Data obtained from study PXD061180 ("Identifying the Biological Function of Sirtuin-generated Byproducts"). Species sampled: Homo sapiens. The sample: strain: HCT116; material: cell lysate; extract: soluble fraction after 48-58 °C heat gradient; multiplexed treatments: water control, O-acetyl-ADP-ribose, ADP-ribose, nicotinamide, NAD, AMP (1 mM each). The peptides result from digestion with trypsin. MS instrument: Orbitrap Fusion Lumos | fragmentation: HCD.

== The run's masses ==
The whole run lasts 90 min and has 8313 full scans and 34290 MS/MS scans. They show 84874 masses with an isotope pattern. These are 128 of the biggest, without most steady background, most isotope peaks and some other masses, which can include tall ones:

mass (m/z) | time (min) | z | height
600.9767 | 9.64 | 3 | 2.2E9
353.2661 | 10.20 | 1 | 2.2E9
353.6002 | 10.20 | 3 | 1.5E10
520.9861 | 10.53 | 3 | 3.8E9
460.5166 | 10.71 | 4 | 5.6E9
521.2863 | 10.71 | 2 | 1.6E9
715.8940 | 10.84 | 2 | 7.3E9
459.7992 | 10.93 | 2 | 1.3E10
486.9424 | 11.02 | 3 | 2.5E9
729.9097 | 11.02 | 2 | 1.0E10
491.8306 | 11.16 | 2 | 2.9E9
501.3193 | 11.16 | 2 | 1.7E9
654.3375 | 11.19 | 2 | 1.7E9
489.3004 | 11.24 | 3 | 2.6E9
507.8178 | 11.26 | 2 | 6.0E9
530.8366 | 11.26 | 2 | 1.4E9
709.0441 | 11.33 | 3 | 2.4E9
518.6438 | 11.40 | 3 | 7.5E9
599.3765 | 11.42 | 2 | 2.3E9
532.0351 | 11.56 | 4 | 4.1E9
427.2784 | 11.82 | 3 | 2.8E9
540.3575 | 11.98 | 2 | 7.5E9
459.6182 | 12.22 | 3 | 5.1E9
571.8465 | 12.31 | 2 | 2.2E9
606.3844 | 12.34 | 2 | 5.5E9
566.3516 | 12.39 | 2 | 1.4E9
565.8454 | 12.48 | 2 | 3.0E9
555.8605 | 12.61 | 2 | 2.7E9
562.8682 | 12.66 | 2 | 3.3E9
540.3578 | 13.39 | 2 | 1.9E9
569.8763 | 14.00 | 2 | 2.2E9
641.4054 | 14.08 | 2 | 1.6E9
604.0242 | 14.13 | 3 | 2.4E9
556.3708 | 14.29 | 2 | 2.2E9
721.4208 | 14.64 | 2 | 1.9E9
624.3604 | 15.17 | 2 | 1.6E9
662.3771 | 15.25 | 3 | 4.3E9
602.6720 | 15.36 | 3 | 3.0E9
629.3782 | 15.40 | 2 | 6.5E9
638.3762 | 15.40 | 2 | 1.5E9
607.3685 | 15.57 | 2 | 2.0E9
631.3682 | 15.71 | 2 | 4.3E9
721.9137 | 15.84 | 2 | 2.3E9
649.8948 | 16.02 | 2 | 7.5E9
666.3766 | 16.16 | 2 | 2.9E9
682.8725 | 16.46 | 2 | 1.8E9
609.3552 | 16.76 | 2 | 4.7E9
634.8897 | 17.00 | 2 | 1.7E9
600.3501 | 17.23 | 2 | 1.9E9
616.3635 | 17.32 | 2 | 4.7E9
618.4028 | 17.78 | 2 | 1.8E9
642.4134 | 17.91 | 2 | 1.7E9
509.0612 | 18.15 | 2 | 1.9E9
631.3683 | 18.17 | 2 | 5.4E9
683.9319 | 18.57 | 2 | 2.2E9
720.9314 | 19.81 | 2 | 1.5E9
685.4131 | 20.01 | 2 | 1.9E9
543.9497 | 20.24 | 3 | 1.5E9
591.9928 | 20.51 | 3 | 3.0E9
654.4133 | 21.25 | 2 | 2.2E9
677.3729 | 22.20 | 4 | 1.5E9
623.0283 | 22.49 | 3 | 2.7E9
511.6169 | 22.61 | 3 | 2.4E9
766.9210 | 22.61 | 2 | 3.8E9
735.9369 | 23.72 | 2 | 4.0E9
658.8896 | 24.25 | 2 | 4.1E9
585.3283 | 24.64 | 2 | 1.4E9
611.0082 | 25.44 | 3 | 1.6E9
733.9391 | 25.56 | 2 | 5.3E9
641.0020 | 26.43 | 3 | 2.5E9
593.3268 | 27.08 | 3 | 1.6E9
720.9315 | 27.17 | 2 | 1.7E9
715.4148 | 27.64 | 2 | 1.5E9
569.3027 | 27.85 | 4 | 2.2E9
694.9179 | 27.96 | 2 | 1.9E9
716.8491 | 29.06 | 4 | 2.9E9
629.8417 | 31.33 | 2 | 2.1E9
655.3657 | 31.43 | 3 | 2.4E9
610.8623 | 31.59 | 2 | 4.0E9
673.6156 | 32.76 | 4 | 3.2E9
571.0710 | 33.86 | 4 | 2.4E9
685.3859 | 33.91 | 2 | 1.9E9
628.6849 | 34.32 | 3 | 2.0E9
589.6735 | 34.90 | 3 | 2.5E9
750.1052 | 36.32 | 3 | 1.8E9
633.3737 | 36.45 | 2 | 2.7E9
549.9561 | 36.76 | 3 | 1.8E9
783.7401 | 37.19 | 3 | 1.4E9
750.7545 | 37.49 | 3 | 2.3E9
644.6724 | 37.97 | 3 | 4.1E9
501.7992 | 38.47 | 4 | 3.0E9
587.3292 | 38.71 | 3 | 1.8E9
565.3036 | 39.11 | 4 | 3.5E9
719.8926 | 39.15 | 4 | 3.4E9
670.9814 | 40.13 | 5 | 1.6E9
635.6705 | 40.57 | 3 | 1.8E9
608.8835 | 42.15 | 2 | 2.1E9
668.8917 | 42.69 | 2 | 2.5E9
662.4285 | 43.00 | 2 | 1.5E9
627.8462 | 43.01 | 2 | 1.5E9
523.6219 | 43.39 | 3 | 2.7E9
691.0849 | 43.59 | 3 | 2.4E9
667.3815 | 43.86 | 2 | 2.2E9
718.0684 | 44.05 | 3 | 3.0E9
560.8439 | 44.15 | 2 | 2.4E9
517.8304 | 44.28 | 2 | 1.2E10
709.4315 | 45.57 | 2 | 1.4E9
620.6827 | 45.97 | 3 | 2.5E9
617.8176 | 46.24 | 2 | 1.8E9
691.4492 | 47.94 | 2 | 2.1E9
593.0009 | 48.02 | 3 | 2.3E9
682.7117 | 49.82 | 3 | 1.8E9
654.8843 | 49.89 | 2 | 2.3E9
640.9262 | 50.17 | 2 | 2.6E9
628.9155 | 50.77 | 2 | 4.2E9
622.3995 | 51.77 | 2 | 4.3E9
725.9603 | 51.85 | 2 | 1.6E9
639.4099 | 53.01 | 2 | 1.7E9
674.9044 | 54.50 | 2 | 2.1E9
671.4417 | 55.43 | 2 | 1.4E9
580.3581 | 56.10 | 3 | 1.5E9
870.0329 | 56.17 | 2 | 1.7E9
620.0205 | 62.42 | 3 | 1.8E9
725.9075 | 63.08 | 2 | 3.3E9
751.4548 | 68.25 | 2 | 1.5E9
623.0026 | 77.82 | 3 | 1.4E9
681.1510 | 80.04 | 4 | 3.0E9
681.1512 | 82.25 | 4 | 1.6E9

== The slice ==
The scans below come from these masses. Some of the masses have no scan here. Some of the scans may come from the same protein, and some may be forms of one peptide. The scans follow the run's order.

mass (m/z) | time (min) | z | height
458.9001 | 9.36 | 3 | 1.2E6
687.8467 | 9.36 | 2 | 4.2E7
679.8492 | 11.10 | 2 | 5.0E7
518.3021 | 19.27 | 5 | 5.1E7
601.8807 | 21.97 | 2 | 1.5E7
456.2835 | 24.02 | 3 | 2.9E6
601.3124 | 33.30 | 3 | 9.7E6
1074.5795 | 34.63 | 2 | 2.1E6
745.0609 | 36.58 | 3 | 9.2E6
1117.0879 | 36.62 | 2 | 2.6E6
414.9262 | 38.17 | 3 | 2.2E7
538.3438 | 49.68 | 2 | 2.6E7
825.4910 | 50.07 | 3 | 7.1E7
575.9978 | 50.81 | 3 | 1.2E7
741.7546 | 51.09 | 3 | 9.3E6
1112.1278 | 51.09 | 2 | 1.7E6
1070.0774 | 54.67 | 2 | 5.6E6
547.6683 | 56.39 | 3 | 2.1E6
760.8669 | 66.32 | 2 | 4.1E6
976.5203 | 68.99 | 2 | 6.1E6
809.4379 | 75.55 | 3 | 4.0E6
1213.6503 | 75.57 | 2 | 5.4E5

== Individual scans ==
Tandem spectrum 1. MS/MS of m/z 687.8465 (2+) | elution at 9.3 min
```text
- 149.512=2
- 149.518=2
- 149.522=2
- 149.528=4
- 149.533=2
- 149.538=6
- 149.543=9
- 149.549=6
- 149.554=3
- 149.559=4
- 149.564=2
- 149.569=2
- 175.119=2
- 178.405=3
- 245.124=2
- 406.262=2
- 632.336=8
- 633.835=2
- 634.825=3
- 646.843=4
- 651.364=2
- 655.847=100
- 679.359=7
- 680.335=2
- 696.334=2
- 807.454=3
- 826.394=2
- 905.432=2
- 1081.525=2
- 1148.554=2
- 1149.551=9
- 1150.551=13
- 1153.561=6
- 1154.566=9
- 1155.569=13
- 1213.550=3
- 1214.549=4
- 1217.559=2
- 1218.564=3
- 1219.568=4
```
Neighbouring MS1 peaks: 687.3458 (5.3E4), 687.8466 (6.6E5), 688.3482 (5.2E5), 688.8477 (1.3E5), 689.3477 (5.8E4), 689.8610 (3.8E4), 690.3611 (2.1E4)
Suggested sequence: [TMTpro]-TASDM[Oxidation]VSTSR
Certainty: 90%
Source protein: 26S proteasome non-ATPase regulatory subunit 12 (PSMD12, O00232)
Assignments: 175.119 y1+ | 696.334 y6+ | 406.262 b1+ | 679.359 b4+ | 826.394 b5+ | 245.124 y2-NH3+ | 632.336 y6-CH4SO+ | 905.432 y9-CH4SO+ | 651.364 a4+ | 655.847 parent-CH4SO++

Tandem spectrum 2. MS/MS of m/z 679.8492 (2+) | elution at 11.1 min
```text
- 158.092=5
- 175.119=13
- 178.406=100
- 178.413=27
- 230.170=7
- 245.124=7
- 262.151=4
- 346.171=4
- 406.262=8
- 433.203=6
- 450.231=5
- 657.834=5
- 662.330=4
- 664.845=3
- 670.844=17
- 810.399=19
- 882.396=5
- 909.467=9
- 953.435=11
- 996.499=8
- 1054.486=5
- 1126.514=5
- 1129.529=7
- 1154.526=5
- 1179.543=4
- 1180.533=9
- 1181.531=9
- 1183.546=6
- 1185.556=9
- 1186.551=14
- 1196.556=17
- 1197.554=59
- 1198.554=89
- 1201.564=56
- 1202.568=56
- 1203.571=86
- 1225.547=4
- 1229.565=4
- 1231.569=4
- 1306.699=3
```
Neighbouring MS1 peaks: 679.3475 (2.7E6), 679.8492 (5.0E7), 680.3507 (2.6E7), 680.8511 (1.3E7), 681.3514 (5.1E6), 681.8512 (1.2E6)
Relative to scan 1, the neutral mass is about 15.99 Da lighter. Shared peaks include scan 1's b1+ and y1+. Shifted by that mass: scan 1's b5+ to 810.399.
Suggested sequence: [TMTpro]-TASDMVSTSR
Certainty: 99%
Source protein: 26S proteasome non-ATPase regulatory subunit 12 (PSMD12, O00232)
Assignments: 175.119 y1+ | 262.151 y2+ | 450.231 y4+ | 882.396 y8+ | 953.435 y9+ | 406.262 b1+ | 810.399 b5+ | 909.467 b6+ | 996.499 b7+ | 158.092 y1-NH3+ | 245.124 y2-NH3+ | 346.171 y3-NH3+ | 433.203 y4-NH3+ | 662.330 y6-H2O+ | 670.844 parent-H2O++

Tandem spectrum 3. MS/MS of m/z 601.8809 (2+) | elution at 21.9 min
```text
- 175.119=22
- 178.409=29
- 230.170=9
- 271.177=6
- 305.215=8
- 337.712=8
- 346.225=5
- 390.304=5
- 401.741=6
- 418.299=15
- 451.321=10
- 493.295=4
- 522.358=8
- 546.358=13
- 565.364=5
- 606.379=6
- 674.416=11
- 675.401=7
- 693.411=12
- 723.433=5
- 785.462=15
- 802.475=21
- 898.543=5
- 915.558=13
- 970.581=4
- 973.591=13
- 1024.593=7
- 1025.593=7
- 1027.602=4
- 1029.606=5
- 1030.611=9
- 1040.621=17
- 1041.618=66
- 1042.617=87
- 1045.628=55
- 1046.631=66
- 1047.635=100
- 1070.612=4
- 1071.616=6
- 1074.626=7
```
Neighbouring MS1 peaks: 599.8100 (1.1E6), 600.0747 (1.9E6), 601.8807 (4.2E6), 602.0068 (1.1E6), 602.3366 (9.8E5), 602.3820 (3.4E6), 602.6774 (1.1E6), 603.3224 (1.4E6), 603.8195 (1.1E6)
Suggested sequence: [TMTpro]-IQQQIIR
Certainty: 95%
Source protein: Microtubule-actin cross-linking factor 1, isoforms 1/2/3/4/5 (MACF1, Q9UPN3) (or a close relative)
Assignments: 175.119 y1+ | 785.462 y6+ | 418.299 b1+ | 546.358 b2+ | 674.416 b3+ | 802.475 b4+ | 915.558 b5+ | 271.177 y2-NH3+ | 390.304 a1+ | 305.215 intact tag

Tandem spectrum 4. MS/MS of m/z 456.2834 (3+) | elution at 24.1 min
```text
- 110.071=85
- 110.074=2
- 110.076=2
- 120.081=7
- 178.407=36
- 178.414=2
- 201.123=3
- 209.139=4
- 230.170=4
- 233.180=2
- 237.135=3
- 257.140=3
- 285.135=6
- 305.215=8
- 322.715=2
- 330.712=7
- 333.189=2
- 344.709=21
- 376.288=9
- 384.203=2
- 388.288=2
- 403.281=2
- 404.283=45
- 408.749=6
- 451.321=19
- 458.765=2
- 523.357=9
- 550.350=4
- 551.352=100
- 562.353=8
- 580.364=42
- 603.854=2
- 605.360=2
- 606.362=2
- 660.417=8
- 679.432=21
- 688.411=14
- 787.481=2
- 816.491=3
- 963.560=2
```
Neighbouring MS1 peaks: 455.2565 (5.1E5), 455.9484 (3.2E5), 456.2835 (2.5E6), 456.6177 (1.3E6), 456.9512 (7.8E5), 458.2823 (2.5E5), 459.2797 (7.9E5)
Suggested sequence: [TMTpro]-VGTRS[Dehydrated]EK[TMTpro]
Certainty: 40%
Other possibilities: [TMTpro]-VGT[Dehydrated]RSEK[TMTpro] (confidence 40%)
The site of the modification is ambiguous.
Source protein: Cyclin-D-binding Myb-like transcription factor 1 (DMTF1, Q9Y222)
Assignments, taking the likeliest candidate: 451.321 y1+ | 580.364 y2+ | 963.560 y6+ | 404.283 b1+ | 562.353 b3+ | 787.481 b5+ | 458.765 b6++ | 376.288 a1+ | 305.215 intact tag

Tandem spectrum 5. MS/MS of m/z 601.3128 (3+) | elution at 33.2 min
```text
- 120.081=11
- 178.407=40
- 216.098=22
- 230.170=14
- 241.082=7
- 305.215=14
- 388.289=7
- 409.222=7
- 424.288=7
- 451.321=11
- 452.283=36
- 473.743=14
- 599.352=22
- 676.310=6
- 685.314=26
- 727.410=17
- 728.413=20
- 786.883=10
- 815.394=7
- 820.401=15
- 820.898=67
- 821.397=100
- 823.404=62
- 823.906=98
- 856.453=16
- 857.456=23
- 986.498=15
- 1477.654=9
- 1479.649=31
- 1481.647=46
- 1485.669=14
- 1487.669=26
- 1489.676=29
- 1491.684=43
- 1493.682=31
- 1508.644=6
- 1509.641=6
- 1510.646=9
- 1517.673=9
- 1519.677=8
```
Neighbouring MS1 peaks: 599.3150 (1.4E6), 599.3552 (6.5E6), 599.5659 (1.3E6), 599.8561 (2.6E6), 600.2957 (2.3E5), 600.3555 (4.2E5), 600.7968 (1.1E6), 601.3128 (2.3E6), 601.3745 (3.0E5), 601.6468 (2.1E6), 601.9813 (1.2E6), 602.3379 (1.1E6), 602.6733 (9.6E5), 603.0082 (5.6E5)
Suggested sequence: [TMTpro]-FFQEENTEK[TMTpro] plus a sodium ion in place of a proton (+21.982 Da), site not determined
Certainty: 40%
Source protein: 26S proteasome non-ATPase regulatory subunit 12 (PSMD12, O00232), if the peptide is right
Assignments: 451.321 y1+ | 473.743 y5++ | 452.283 b1+ | 599.352 b2+ | 727.410 b3+ | 856.453 b4+ | 424.288 a1+ | 120.081 Imm-F | 305.215 intact tag

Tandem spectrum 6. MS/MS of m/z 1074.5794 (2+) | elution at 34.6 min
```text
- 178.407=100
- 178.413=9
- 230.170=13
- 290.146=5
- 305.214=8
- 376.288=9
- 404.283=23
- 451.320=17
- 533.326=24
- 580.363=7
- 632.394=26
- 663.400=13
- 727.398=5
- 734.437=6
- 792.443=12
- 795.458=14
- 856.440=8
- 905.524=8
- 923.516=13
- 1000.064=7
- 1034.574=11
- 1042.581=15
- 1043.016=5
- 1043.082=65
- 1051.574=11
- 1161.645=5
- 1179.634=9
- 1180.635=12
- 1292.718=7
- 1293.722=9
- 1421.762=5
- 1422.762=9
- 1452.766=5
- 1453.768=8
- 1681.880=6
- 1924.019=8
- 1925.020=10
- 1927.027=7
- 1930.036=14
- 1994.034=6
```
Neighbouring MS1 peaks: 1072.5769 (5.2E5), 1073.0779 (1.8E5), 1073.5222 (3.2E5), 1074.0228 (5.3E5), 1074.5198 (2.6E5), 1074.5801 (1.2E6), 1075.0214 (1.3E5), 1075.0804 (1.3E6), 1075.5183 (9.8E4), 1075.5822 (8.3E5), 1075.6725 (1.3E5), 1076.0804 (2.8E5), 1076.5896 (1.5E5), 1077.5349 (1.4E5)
Suggested sequence: [TMTpro]-VEVYQQQIEM[Oxidation]EK[TMTpro]
Certainty: 99%
Source protein: Microtubule-actin cross-linking factor 1, isoforms 1/2/3/4/5 (MACF1, Q9UPN3)
Assignments: 451.320 y1+ | 580.363 y2+ | 727.398 y3+ | 856.440 y4+ | 404.283 b1+ | 533.326 b2+ | 632.394 b3+ | 795.458 b4+ | 923.516 b5+ | 1051.574 b6+ | 1179.634 b7+ | 1292.718 b8+ | 1421.762 b9+ | 663.400 y3-CH4SO+ | 792.443 y4-CH4SO+ | 905.524 y5-CH4SO+ | 1161.645 y7-CH4SO+ | 1452.766 y9-CH4SO+ | 376.288 a1+ | 1042.581 parent-CH4SO++ | 305.214 intact tag | 1180.635 b7+ M+1 | 1293.722 b8+ M+1 | 1453.768 y9-CH4SO+ M+1

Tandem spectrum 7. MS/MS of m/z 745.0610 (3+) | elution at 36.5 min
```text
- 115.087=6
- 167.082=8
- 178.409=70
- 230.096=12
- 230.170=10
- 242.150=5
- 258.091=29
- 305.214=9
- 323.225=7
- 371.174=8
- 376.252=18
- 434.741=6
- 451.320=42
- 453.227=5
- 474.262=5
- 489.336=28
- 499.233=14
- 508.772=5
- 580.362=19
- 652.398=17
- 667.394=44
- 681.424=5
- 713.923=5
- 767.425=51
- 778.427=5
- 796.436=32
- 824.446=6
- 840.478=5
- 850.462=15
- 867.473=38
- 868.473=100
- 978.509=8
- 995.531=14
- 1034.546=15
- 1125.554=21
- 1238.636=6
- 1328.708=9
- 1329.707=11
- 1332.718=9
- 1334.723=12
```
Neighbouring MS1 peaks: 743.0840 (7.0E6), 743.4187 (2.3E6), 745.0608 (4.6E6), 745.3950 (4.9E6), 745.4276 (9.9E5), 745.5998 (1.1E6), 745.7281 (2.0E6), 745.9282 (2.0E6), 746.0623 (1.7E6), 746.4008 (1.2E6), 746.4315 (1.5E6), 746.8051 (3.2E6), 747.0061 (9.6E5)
Suggested sequence: [TMTpro]-AIYDTPC[Carbamidomethyl]IQAESEK[TMTpro]
Certainty: 99%
Source protein: 26S proteasome non-ATPase regulatory subunit 12 (PSMD12, O00232)
Assignments: 451.320 y1+ | 580.362 y2+ | 667.394 y3+ | 796.436 y4+ | 867.473 y5+ | 995.531 y6+ | 376.252 b1+ | 489.336 b2+ | 652.398 b3+ | 767.425 b4+ | 868.473 b5+ | 1125.554 b7+ | 1238.636 b8+ | 778.427 y4-H2O+ | 978.509 y6-NH3+ | 850.462 b5-H2O+ | 840.478 a5+ | 230.096 int PC[Carbamidomethyl]-CO | 242.150 int IQ | 258.091 int PC[Carbamidomethyl] | 371.174 int PC[Carbamidomethyl]I | 499.233 int PC[Carbamidomethyl]IQ | 305.214 intact tag

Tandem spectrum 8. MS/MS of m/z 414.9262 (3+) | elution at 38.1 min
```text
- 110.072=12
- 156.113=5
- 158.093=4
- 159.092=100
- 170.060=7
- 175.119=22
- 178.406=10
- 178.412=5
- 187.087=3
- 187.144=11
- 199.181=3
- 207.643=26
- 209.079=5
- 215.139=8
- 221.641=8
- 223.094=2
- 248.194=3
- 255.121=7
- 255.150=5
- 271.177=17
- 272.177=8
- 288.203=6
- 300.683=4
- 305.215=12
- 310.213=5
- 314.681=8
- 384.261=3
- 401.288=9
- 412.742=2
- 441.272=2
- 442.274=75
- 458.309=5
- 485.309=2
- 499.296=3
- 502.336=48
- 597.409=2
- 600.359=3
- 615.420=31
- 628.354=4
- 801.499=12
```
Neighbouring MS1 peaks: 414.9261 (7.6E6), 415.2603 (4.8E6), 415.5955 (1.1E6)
Suggested sequence: [TMTpro]-HWITIIR
Certainty: 99%
Source protein: Microtubule-actin cross-linking factor 1, isoforms 1/2/3/4/5 (MACF1, Q9UPN3) (or a close relative)
Assignments: 175.119 y1+ | 288.203 y2+ | 401.288 y3+ | 502.336 y4+ | 615.420 y5+ | 801.499 y6+ | 442.274 b1+ | 221.641 b1++ | 628.354 b2+ | 314.681 b2++ | 158.093 y1-NH3+ | 271.177 y2-NH3+ | 384.261 y3-NH3+ | 485.309 y4-NH3+ | 597.409 y5-H2O+ | 412.742 b4-H2O++ | 600.359 a2+ | 187.144 int IT-CO | 215.139 int IT | 110.072 Imm-H | 159.092 Imm-W | 305.215 intact tag

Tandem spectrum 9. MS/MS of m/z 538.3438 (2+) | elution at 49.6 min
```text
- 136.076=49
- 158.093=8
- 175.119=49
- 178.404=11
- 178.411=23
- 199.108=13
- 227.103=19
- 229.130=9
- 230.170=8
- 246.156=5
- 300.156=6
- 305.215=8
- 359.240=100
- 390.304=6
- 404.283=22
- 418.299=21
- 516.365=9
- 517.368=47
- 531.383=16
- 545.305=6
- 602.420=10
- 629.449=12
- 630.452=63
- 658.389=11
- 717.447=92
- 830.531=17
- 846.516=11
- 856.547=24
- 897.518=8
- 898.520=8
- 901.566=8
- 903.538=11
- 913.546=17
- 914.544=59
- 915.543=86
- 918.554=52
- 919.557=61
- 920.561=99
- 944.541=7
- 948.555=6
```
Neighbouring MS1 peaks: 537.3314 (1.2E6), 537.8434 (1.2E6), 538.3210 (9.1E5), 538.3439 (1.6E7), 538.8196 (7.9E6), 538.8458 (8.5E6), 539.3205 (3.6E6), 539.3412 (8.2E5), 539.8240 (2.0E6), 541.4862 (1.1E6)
Suggested sequence: [TMTpro]-LLADLAR
Certainty: 99%
Source protein: NmrA-like family domain-containing protein 1 (NMRAL1, Q9HBL8)
Assignments: 175.119 y1+ | 246.156 y2+ | 359.240 y3+ | 545.305 y5+ | 658.389 y6+ | 418.299 b1+ | 531.383 b2+ | 602.420 b3+ | 717.447 b4+ | 830.531 b5+ | 901.566 b6+ | 158.093 y1-NH3+ | 229.130 y2-NH3+ | 390.304 a1+ | 300.156 int LAD | 305.215 intact tag

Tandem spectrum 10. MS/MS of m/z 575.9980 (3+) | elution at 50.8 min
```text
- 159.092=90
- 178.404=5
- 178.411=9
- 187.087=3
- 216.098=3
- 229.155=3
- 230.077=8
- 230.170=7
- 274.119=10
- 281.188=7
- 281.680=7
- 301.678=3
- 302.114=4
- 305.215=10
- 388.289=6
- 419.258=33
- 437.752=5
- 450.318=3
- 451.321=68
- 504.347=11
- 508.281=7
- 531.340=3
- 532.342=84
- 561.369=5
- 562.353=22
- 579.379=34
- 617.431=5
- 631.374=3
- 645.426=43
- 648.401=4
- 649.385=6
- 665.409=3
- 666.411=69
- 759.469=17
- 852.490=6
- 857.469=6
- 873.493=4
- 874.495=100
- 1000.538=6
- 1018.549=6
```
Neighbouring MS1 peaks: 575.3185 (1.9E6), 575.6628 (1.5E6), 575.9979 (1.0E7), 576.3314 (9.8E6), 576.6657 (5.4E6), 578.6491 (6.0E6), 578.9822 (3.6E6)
Suggested sequence: [TMTpro]-NLLNDWSQK[TMTpro]
Certainty: 99%
Source protein: 26S proteasome non-ATPase regulatory subunit 12 (PSMD12, O00232)
Assignments: 451.321 y1+ | 579.379 y2+ | 666.411 y3+ | 852.490 y4+ | 419.258 b1+ | 532.342 b2+ | 645.426 b3+ | 759.469 b4+ | 874.495 b5+ | 561.369 y2-H2O+ | 562.353 y2-NH3+ | 281.680 y2-NH3++ | 648.401 y3-H2O+ | 649.385 y3-NH3+ | 857.469 b5-NH3+ | 504.347 a2+ | 617.431 a3+ | 216.098 int SQ | 230.077 int ND | 274.119 int WS | 302.114 int DW | 159.092 Imm-W | 305.215 intact tag

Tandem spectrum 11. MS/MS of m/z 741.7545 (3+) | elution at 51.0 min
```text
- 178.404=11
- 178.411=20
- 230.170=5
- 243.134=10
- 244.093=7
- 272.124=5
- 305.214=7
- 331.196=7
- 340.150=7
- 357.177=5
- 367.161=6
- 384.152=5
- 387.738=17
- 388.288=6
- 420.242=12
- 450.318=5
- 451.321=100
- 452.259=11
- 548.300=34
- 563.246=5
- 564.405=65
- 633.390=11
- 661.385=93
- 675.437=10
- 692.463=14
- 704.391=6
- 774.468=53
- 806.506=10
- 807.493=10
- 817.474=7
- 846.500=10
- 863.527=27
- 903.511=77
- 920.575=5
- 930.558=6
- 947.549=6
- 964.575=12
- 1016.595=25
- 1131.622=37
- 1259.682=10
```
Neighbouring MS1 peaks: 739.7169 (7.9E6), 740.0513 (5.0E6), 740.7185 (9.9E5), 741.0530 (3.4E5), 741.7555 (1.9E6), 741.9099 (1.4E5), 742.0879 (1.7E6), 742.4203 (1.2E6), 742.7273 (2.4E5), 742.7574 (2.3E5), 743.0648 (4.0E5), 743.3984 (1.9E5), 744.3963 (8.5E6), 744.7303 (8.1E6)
Suggested sequence: [TMTpro]-DQIIELDQTGNQLK[TMTpro]
Certainty: 99%
Source protein: Microtubule-actin cross-linking factor 1, isoforms 1/2/3/4/5 (MACF1, Q9UPN3)
Assignments: 451.321 y1+ | 564.405 y2+ | 692.463 y3+ | 806.506 y4+ | 863.527 y5+ | 964.575 y6+ | 420.242 b1+ | 548.300 b2+ | 661.385 b3+ | 774.468 b4+ | 903.511 b5+ | 1016.595 b6+ | 1131.622 b7+ | 1259.682 b8+ | 675.437 y3-NH3+ | 846.500 y5-NH3+ | 947.549 y6-NH3+ | 633.390 a3+ | 243.134 int IE | 244.093 int DQ | 357.177 int LDQ | 305.214 intact tag

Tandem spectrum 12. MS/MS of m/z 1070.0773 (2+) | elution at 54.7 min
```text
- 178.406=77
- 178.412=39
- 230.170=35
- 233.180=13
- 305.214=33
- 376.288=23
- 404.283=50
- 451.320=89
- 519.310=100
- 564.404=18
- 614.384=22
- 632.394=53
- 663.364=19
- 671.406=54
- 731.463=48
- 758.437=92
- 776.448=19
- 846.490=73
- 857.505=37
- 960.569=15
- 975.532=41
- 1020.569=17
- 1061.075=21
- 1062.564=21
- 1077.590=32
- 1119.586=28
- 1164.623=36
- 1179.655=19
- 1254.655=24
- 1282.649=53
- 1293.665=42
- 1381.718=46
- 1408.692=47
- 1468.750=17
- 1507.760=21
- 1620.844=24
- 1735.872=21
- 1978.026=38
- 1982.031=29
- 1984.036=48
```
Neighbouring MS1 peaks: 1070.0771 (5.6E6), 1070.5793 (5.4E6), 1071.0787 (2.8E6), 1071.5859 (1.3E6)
Suggested sequence: [TMTpro]-VDLVDESGYVSGYK[TMTpro]
Certainty: 99%
Source protein: Tubulin polymerization-promoting protein (TPPP, O94811)
Assignments: 451.320 y1+ | 614.384 y2+ | 671.406 y3+ | 758.437 y4+ | 857.505 y5+ | 1020.569 y6+ | 1077.590 y7+ | 1164.623 y8+ | 1293.665 y9+ | 1408.692 y10+ | 1507.760 y11+ | 1620.844 y12+ | 1735.872 y13+ | 404.283 b1+ | 519.310 b2+ | 632.394 b3+ | 731.463 b4+ | 846.490 b5+ | 975.532 b6+ | 1062.564 b7+ | 1119.586 b8+ | 1282.649 b9+ | 1381.718 b10+ | 1468.750 b11+ | 376.288 a1+ | 1254.655 a9+ | 1061.075 parent-H2O++ | 305.214 intact tag

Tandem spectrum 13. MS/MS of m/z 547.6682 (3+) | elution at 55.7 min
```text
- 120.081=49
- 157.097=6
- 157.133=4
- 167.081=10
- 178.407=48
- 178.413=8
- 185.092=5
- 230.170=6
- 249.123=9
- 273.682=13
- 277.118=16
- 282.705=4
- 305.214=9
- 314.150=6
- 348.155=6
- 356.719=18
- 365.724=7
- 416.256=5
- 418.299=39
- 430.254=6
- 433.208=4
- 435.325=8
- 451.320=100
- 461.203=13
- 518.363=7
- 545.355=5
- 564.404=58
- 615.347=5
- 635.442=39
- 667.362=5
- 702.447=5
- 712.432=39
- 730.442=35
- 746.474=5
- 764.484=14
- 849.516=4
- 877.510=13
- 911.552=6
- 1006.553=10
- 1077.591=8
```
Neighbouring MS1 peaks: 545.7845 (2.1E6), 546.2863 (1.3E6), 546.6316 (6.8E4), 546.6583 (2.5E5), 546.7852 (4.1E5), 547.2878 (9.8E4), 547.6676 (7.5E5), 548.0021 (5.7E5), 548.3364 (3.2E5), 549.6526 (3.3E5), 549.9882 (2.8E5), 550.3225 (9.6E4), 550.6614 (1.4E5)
Suggested sequence: [TMTpro]-LQPSFEALK[TMTpro]
Certainty: 99%
Source protein: Microtubule-actin cross-linking factor 1, isoforms 1/2/3/4/5 (MACF1, Q9UPN3)
Assignments: 451.320 y1+ | 564.404 y2+ | 282.705 y2++ | 635.442 y3+ | 764.484 y4+ | 911.552 y5+ | 418.299 b1+ | 730.442 b4+ | 877.510 b5+ | 1006.553 b6+ | 1077.591 b7+ | 746.474 y4-H2O+ | 712.432 b4-H2O+ | 518.363 a2+ | 702.447 a4+ | 849.516 a5+ | 157.097 int PS-CO | 167.081 int PS-H2O | 185.092 int PS | 249.123 int FE-CO | 277.118 int FE | 348.155 int FEA | 461.203 int PSFE | 120.081 Imm-F | 305.214 intact tag

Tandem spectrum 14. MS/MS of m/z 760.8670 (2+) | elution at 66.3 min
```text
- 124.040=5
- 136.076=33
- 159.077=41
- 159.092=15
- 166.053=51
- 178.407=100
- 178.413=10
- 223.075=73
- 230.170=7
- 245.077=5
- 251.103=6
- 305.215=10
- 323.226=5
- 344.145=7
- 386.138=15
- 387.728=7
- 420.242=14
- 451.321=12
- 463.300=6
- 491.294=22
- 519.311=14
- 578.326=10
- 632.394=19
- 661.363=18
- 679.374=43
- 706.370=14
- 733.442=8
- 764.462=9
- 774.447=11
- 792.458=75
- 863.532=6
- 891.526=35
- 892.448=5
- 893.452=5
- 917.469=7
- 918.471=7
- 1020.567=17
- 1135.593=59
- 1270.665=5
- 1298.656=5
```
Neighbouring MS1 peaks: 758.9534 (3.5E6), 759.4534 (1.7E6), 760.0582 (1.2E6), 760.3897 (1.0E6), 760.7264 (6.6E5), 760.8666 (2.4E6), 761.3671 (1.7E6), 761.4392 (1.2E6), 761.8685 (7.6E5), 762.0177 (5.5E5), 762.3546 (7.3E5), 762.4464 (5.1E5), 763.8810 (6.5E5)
Suggested sequence: [TMTpro]-WSTLVEDYGM[Oxidation]
Certainty: 99%
Source protein: 26S proteasome non-ATPase regulatory subunit 12 (PSMD12, O00232)
Assignments: 166.053 y1+ | 223.075 y2+ | 386.138 y3+ | 491.294 b1+ | 578.326 b2+ | 679.374 b3+ | 792.458 b4+ | 891.526 b5+ | 1020.567 b6+ | 1135.593 b7+ | 1298.656 b8+ | 159.077 y2-CH4SO+ | 661.363 b3-H2O+ | 774.447 b4-H2O+ | 463.300 a1+ | 764.462 a4+ | 863.532 a5+ | 1270.665 a8+ | 245.077 int ED | 344.145 int VED | 136.076 Imm-Y | 159.092 Imm-W | 305.215 intact tag

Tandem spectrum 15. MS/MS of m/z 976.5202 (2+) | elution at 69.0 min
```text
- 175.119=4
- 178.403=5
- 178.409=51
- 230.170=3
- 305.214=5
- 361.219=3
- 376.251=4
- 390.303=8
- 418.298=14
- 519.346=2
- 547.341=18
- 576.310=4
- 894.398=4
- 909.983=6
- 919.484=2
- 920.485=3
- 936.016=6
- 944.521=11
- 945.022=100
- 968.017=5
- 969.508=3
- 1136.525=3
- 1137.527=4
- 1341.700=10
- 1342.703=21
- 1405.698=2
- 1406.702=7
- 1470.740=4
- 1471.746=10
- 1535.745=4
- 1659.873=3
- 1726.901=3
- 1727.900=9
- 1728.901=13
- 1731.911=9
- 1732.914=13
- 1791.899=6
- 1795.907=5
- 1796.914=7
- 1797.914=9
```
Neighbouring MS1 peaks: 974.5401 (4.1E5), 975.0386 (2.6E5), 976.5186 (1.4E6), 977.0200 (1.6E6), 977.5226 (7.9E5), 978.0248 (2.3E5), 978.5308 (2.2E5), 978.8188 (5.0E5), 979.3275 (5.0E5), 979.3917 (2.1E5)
Suggested sequence: [TMTpro]-IEPM[Oxidation]LETLENLSSR
Certainty: 90%
Source protein: Microtubule-actin cross-linking factor 1, isoforms 1/2/3/4/5 (MACF1, Q9UPN3)
Assignments: 175.119 y1+ | 576.310 y5+ | 919.484 y8+ | 1405.698 y12+ | 418.298 b1+ | 547.341 b2+ | 1341.700 y12-CH4SO+ | 1470.740 y13-CH4SO+ | 390.303 a1+ | 519.346 a2+ | 944.521 parent-CH4SO++ | 305.214 intact tag | 920.485 y8+ M+1

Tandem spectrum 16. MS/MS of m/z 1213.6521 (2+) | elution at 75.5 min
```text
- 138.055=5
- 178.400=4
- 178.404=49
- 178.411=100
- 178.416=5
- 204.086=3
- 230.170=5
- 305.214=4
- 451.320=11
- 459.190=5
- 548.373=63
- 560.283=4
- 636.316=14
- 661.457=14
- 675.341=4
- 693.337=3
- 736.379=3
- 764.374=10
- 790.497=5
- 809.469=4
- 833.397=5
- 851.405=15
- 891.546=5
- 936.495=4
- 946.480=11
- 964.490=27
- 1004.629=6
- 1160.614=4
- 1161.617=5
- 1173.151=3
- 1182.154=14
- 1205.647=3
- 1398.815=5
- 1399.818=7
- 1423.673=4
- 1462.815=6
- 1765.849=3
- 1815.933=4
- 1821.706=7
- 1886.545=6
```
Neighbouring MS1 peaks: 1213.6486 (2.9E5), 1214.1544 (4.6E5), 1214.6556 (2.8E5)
Suggested sequence: [TMTpro]-SEDGASLPVM[Oxidation]DLTELPK[TMTpro]
Certainty: 99%
Source protein: BRCA1-associated protein (BRAP, Q7Z569)
Assignments: 451.320 y1+ | 548.373 y2+ | 661.457 y3+ | 790.497 y4+ | 891.546 y5+ | 1004.629 y6+ | 1462.815 y10+ | 636.316 b3+ | 693.337 b4+ | 764.374 b5+ | 851.405 b6+ | 964.490 b7+ | 1160.614 b9+ | 1765.849 b14+ | 1398.815 y10-CH4SO+ | 833.397 b6-H2O+ | 946.480 b7-H2O+ | 736.379 a5+ | 936.495 a7+ | 459.190 int PVM[Oxidation]D | 305.214 intact tag | 1161.617 b9+ M+1 | 1399.818 y10-CH4SO+ M+1

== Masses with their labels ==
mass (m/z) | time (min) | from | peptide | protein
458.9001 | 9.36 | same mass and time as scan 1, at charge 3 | [TMTpro]-TASDM[Oxidation]VSTSR | PSMD12
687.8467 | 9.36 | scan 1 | [TMTpro]-TASDM[Oxidation]VSTSR | PSMD12
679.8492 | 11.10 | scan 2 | [TMTpro]-TASDMVSTSR | PSMD12
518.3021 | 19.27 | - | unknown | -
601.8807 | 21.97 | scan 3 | [TMTpro]-IQQQIIR | MACF1 (or a close relative)
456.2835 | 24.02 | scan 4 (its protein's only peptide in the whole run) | [TMTpro]-VGTRS[Dehydrated]EK[TMTpro] (site uncertain) | DMTF1 (rests on one peptide)
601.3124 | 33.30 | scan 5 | [TMTpro]-FFQEENTEK[TMTpro] plus a sodium ion in place of a proton (+21.982 Da), site not determined (only a guess) | PSMD12, if the peptide is right
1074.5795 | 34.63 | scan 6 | [TMTpro]-VEVYQQQIEM[Oxidation]EK[TMTpro] | MACF1
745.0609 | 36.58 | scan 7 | [TMTpro]-AIYDTPC[Carbamidomethyl]IQAESEK[TMTpro] | PSMD12
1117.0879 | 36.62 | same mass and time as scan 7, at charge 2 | [TMTpro]-AIYDTPC[Carbamidomethyl]IQAESEK[TMTpro] | PSMD12
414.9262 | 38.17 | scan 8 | [TMTpro]-HWITIIR | MACF1 (or a close relative)
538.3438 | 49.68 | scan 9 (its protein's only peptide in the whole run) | [TMTpro]-LLADLAR | NMRAL1 (rests on one peptide)
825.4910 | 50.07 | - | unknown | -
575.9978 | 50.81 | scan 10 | [TMTpro]-NLLNDWSQK[TMTpro] | PSMD12
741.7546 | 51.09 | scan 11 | [TMTpro]-DQIIELDQTGNQLK[TMTpro] | MACF1
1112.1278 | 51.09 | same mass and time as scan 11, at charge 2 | [TMTpro]-DQIIELDQTGNQLK[TMTpro] | MACF1
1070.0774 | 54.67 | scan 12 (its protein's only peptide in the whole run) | [TMTpro]-VDLVDESGYVSGYK[TMTpro] | TPPP (rests on one peptide)
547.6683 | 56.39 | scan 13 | [TMTpro]-LQPSFEALK[TMTpro] | MACF1
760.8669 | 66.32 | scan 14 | [TMTpro]-WSTLVEDYGM[Oxidation] | PSMD12
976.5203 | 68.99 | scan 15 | [TMTpro]-IEPM[Oxidation]LETLENLSSR | MACF1
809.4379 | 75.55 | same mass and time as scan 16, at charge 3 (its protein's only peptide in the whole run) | [TMTpro]-SEDGASLPVM[Oxidation]DLTELPK[TMTpro] | BRAP (rests on one peptide)
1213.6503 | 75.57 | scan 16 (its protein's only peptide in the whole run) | [TMTpro]-SEDGASLPVM[Oxidation]DLTELPK[TMTpro] | BRAP (rests on one peptide)

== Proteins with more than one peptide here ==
- Scans 1, 2, 7, 10 and 14: 4 peptides of 26S proteasome non-ATPase regulatory subunit 12 (PSMD12, O00232). These scans cover residues 56-65, 249-262, 317-326 and 423-431 of its 456 residues. Scan 5 may belong here too.
- Scans 3, 6, 8, 11, 13 and 15: 6 peptides of Microtubule-actin cross-linking factor 1, isoforms 1/2/3/4/5 (MACF1, Q9UPN3). These scans cover residues 5489-5495, 5900-5913, 5944-5952, 6161-6172, 6497-6510 and 6850-6856 of its 7388 residues. 2 of the peptides could also come from a close relative.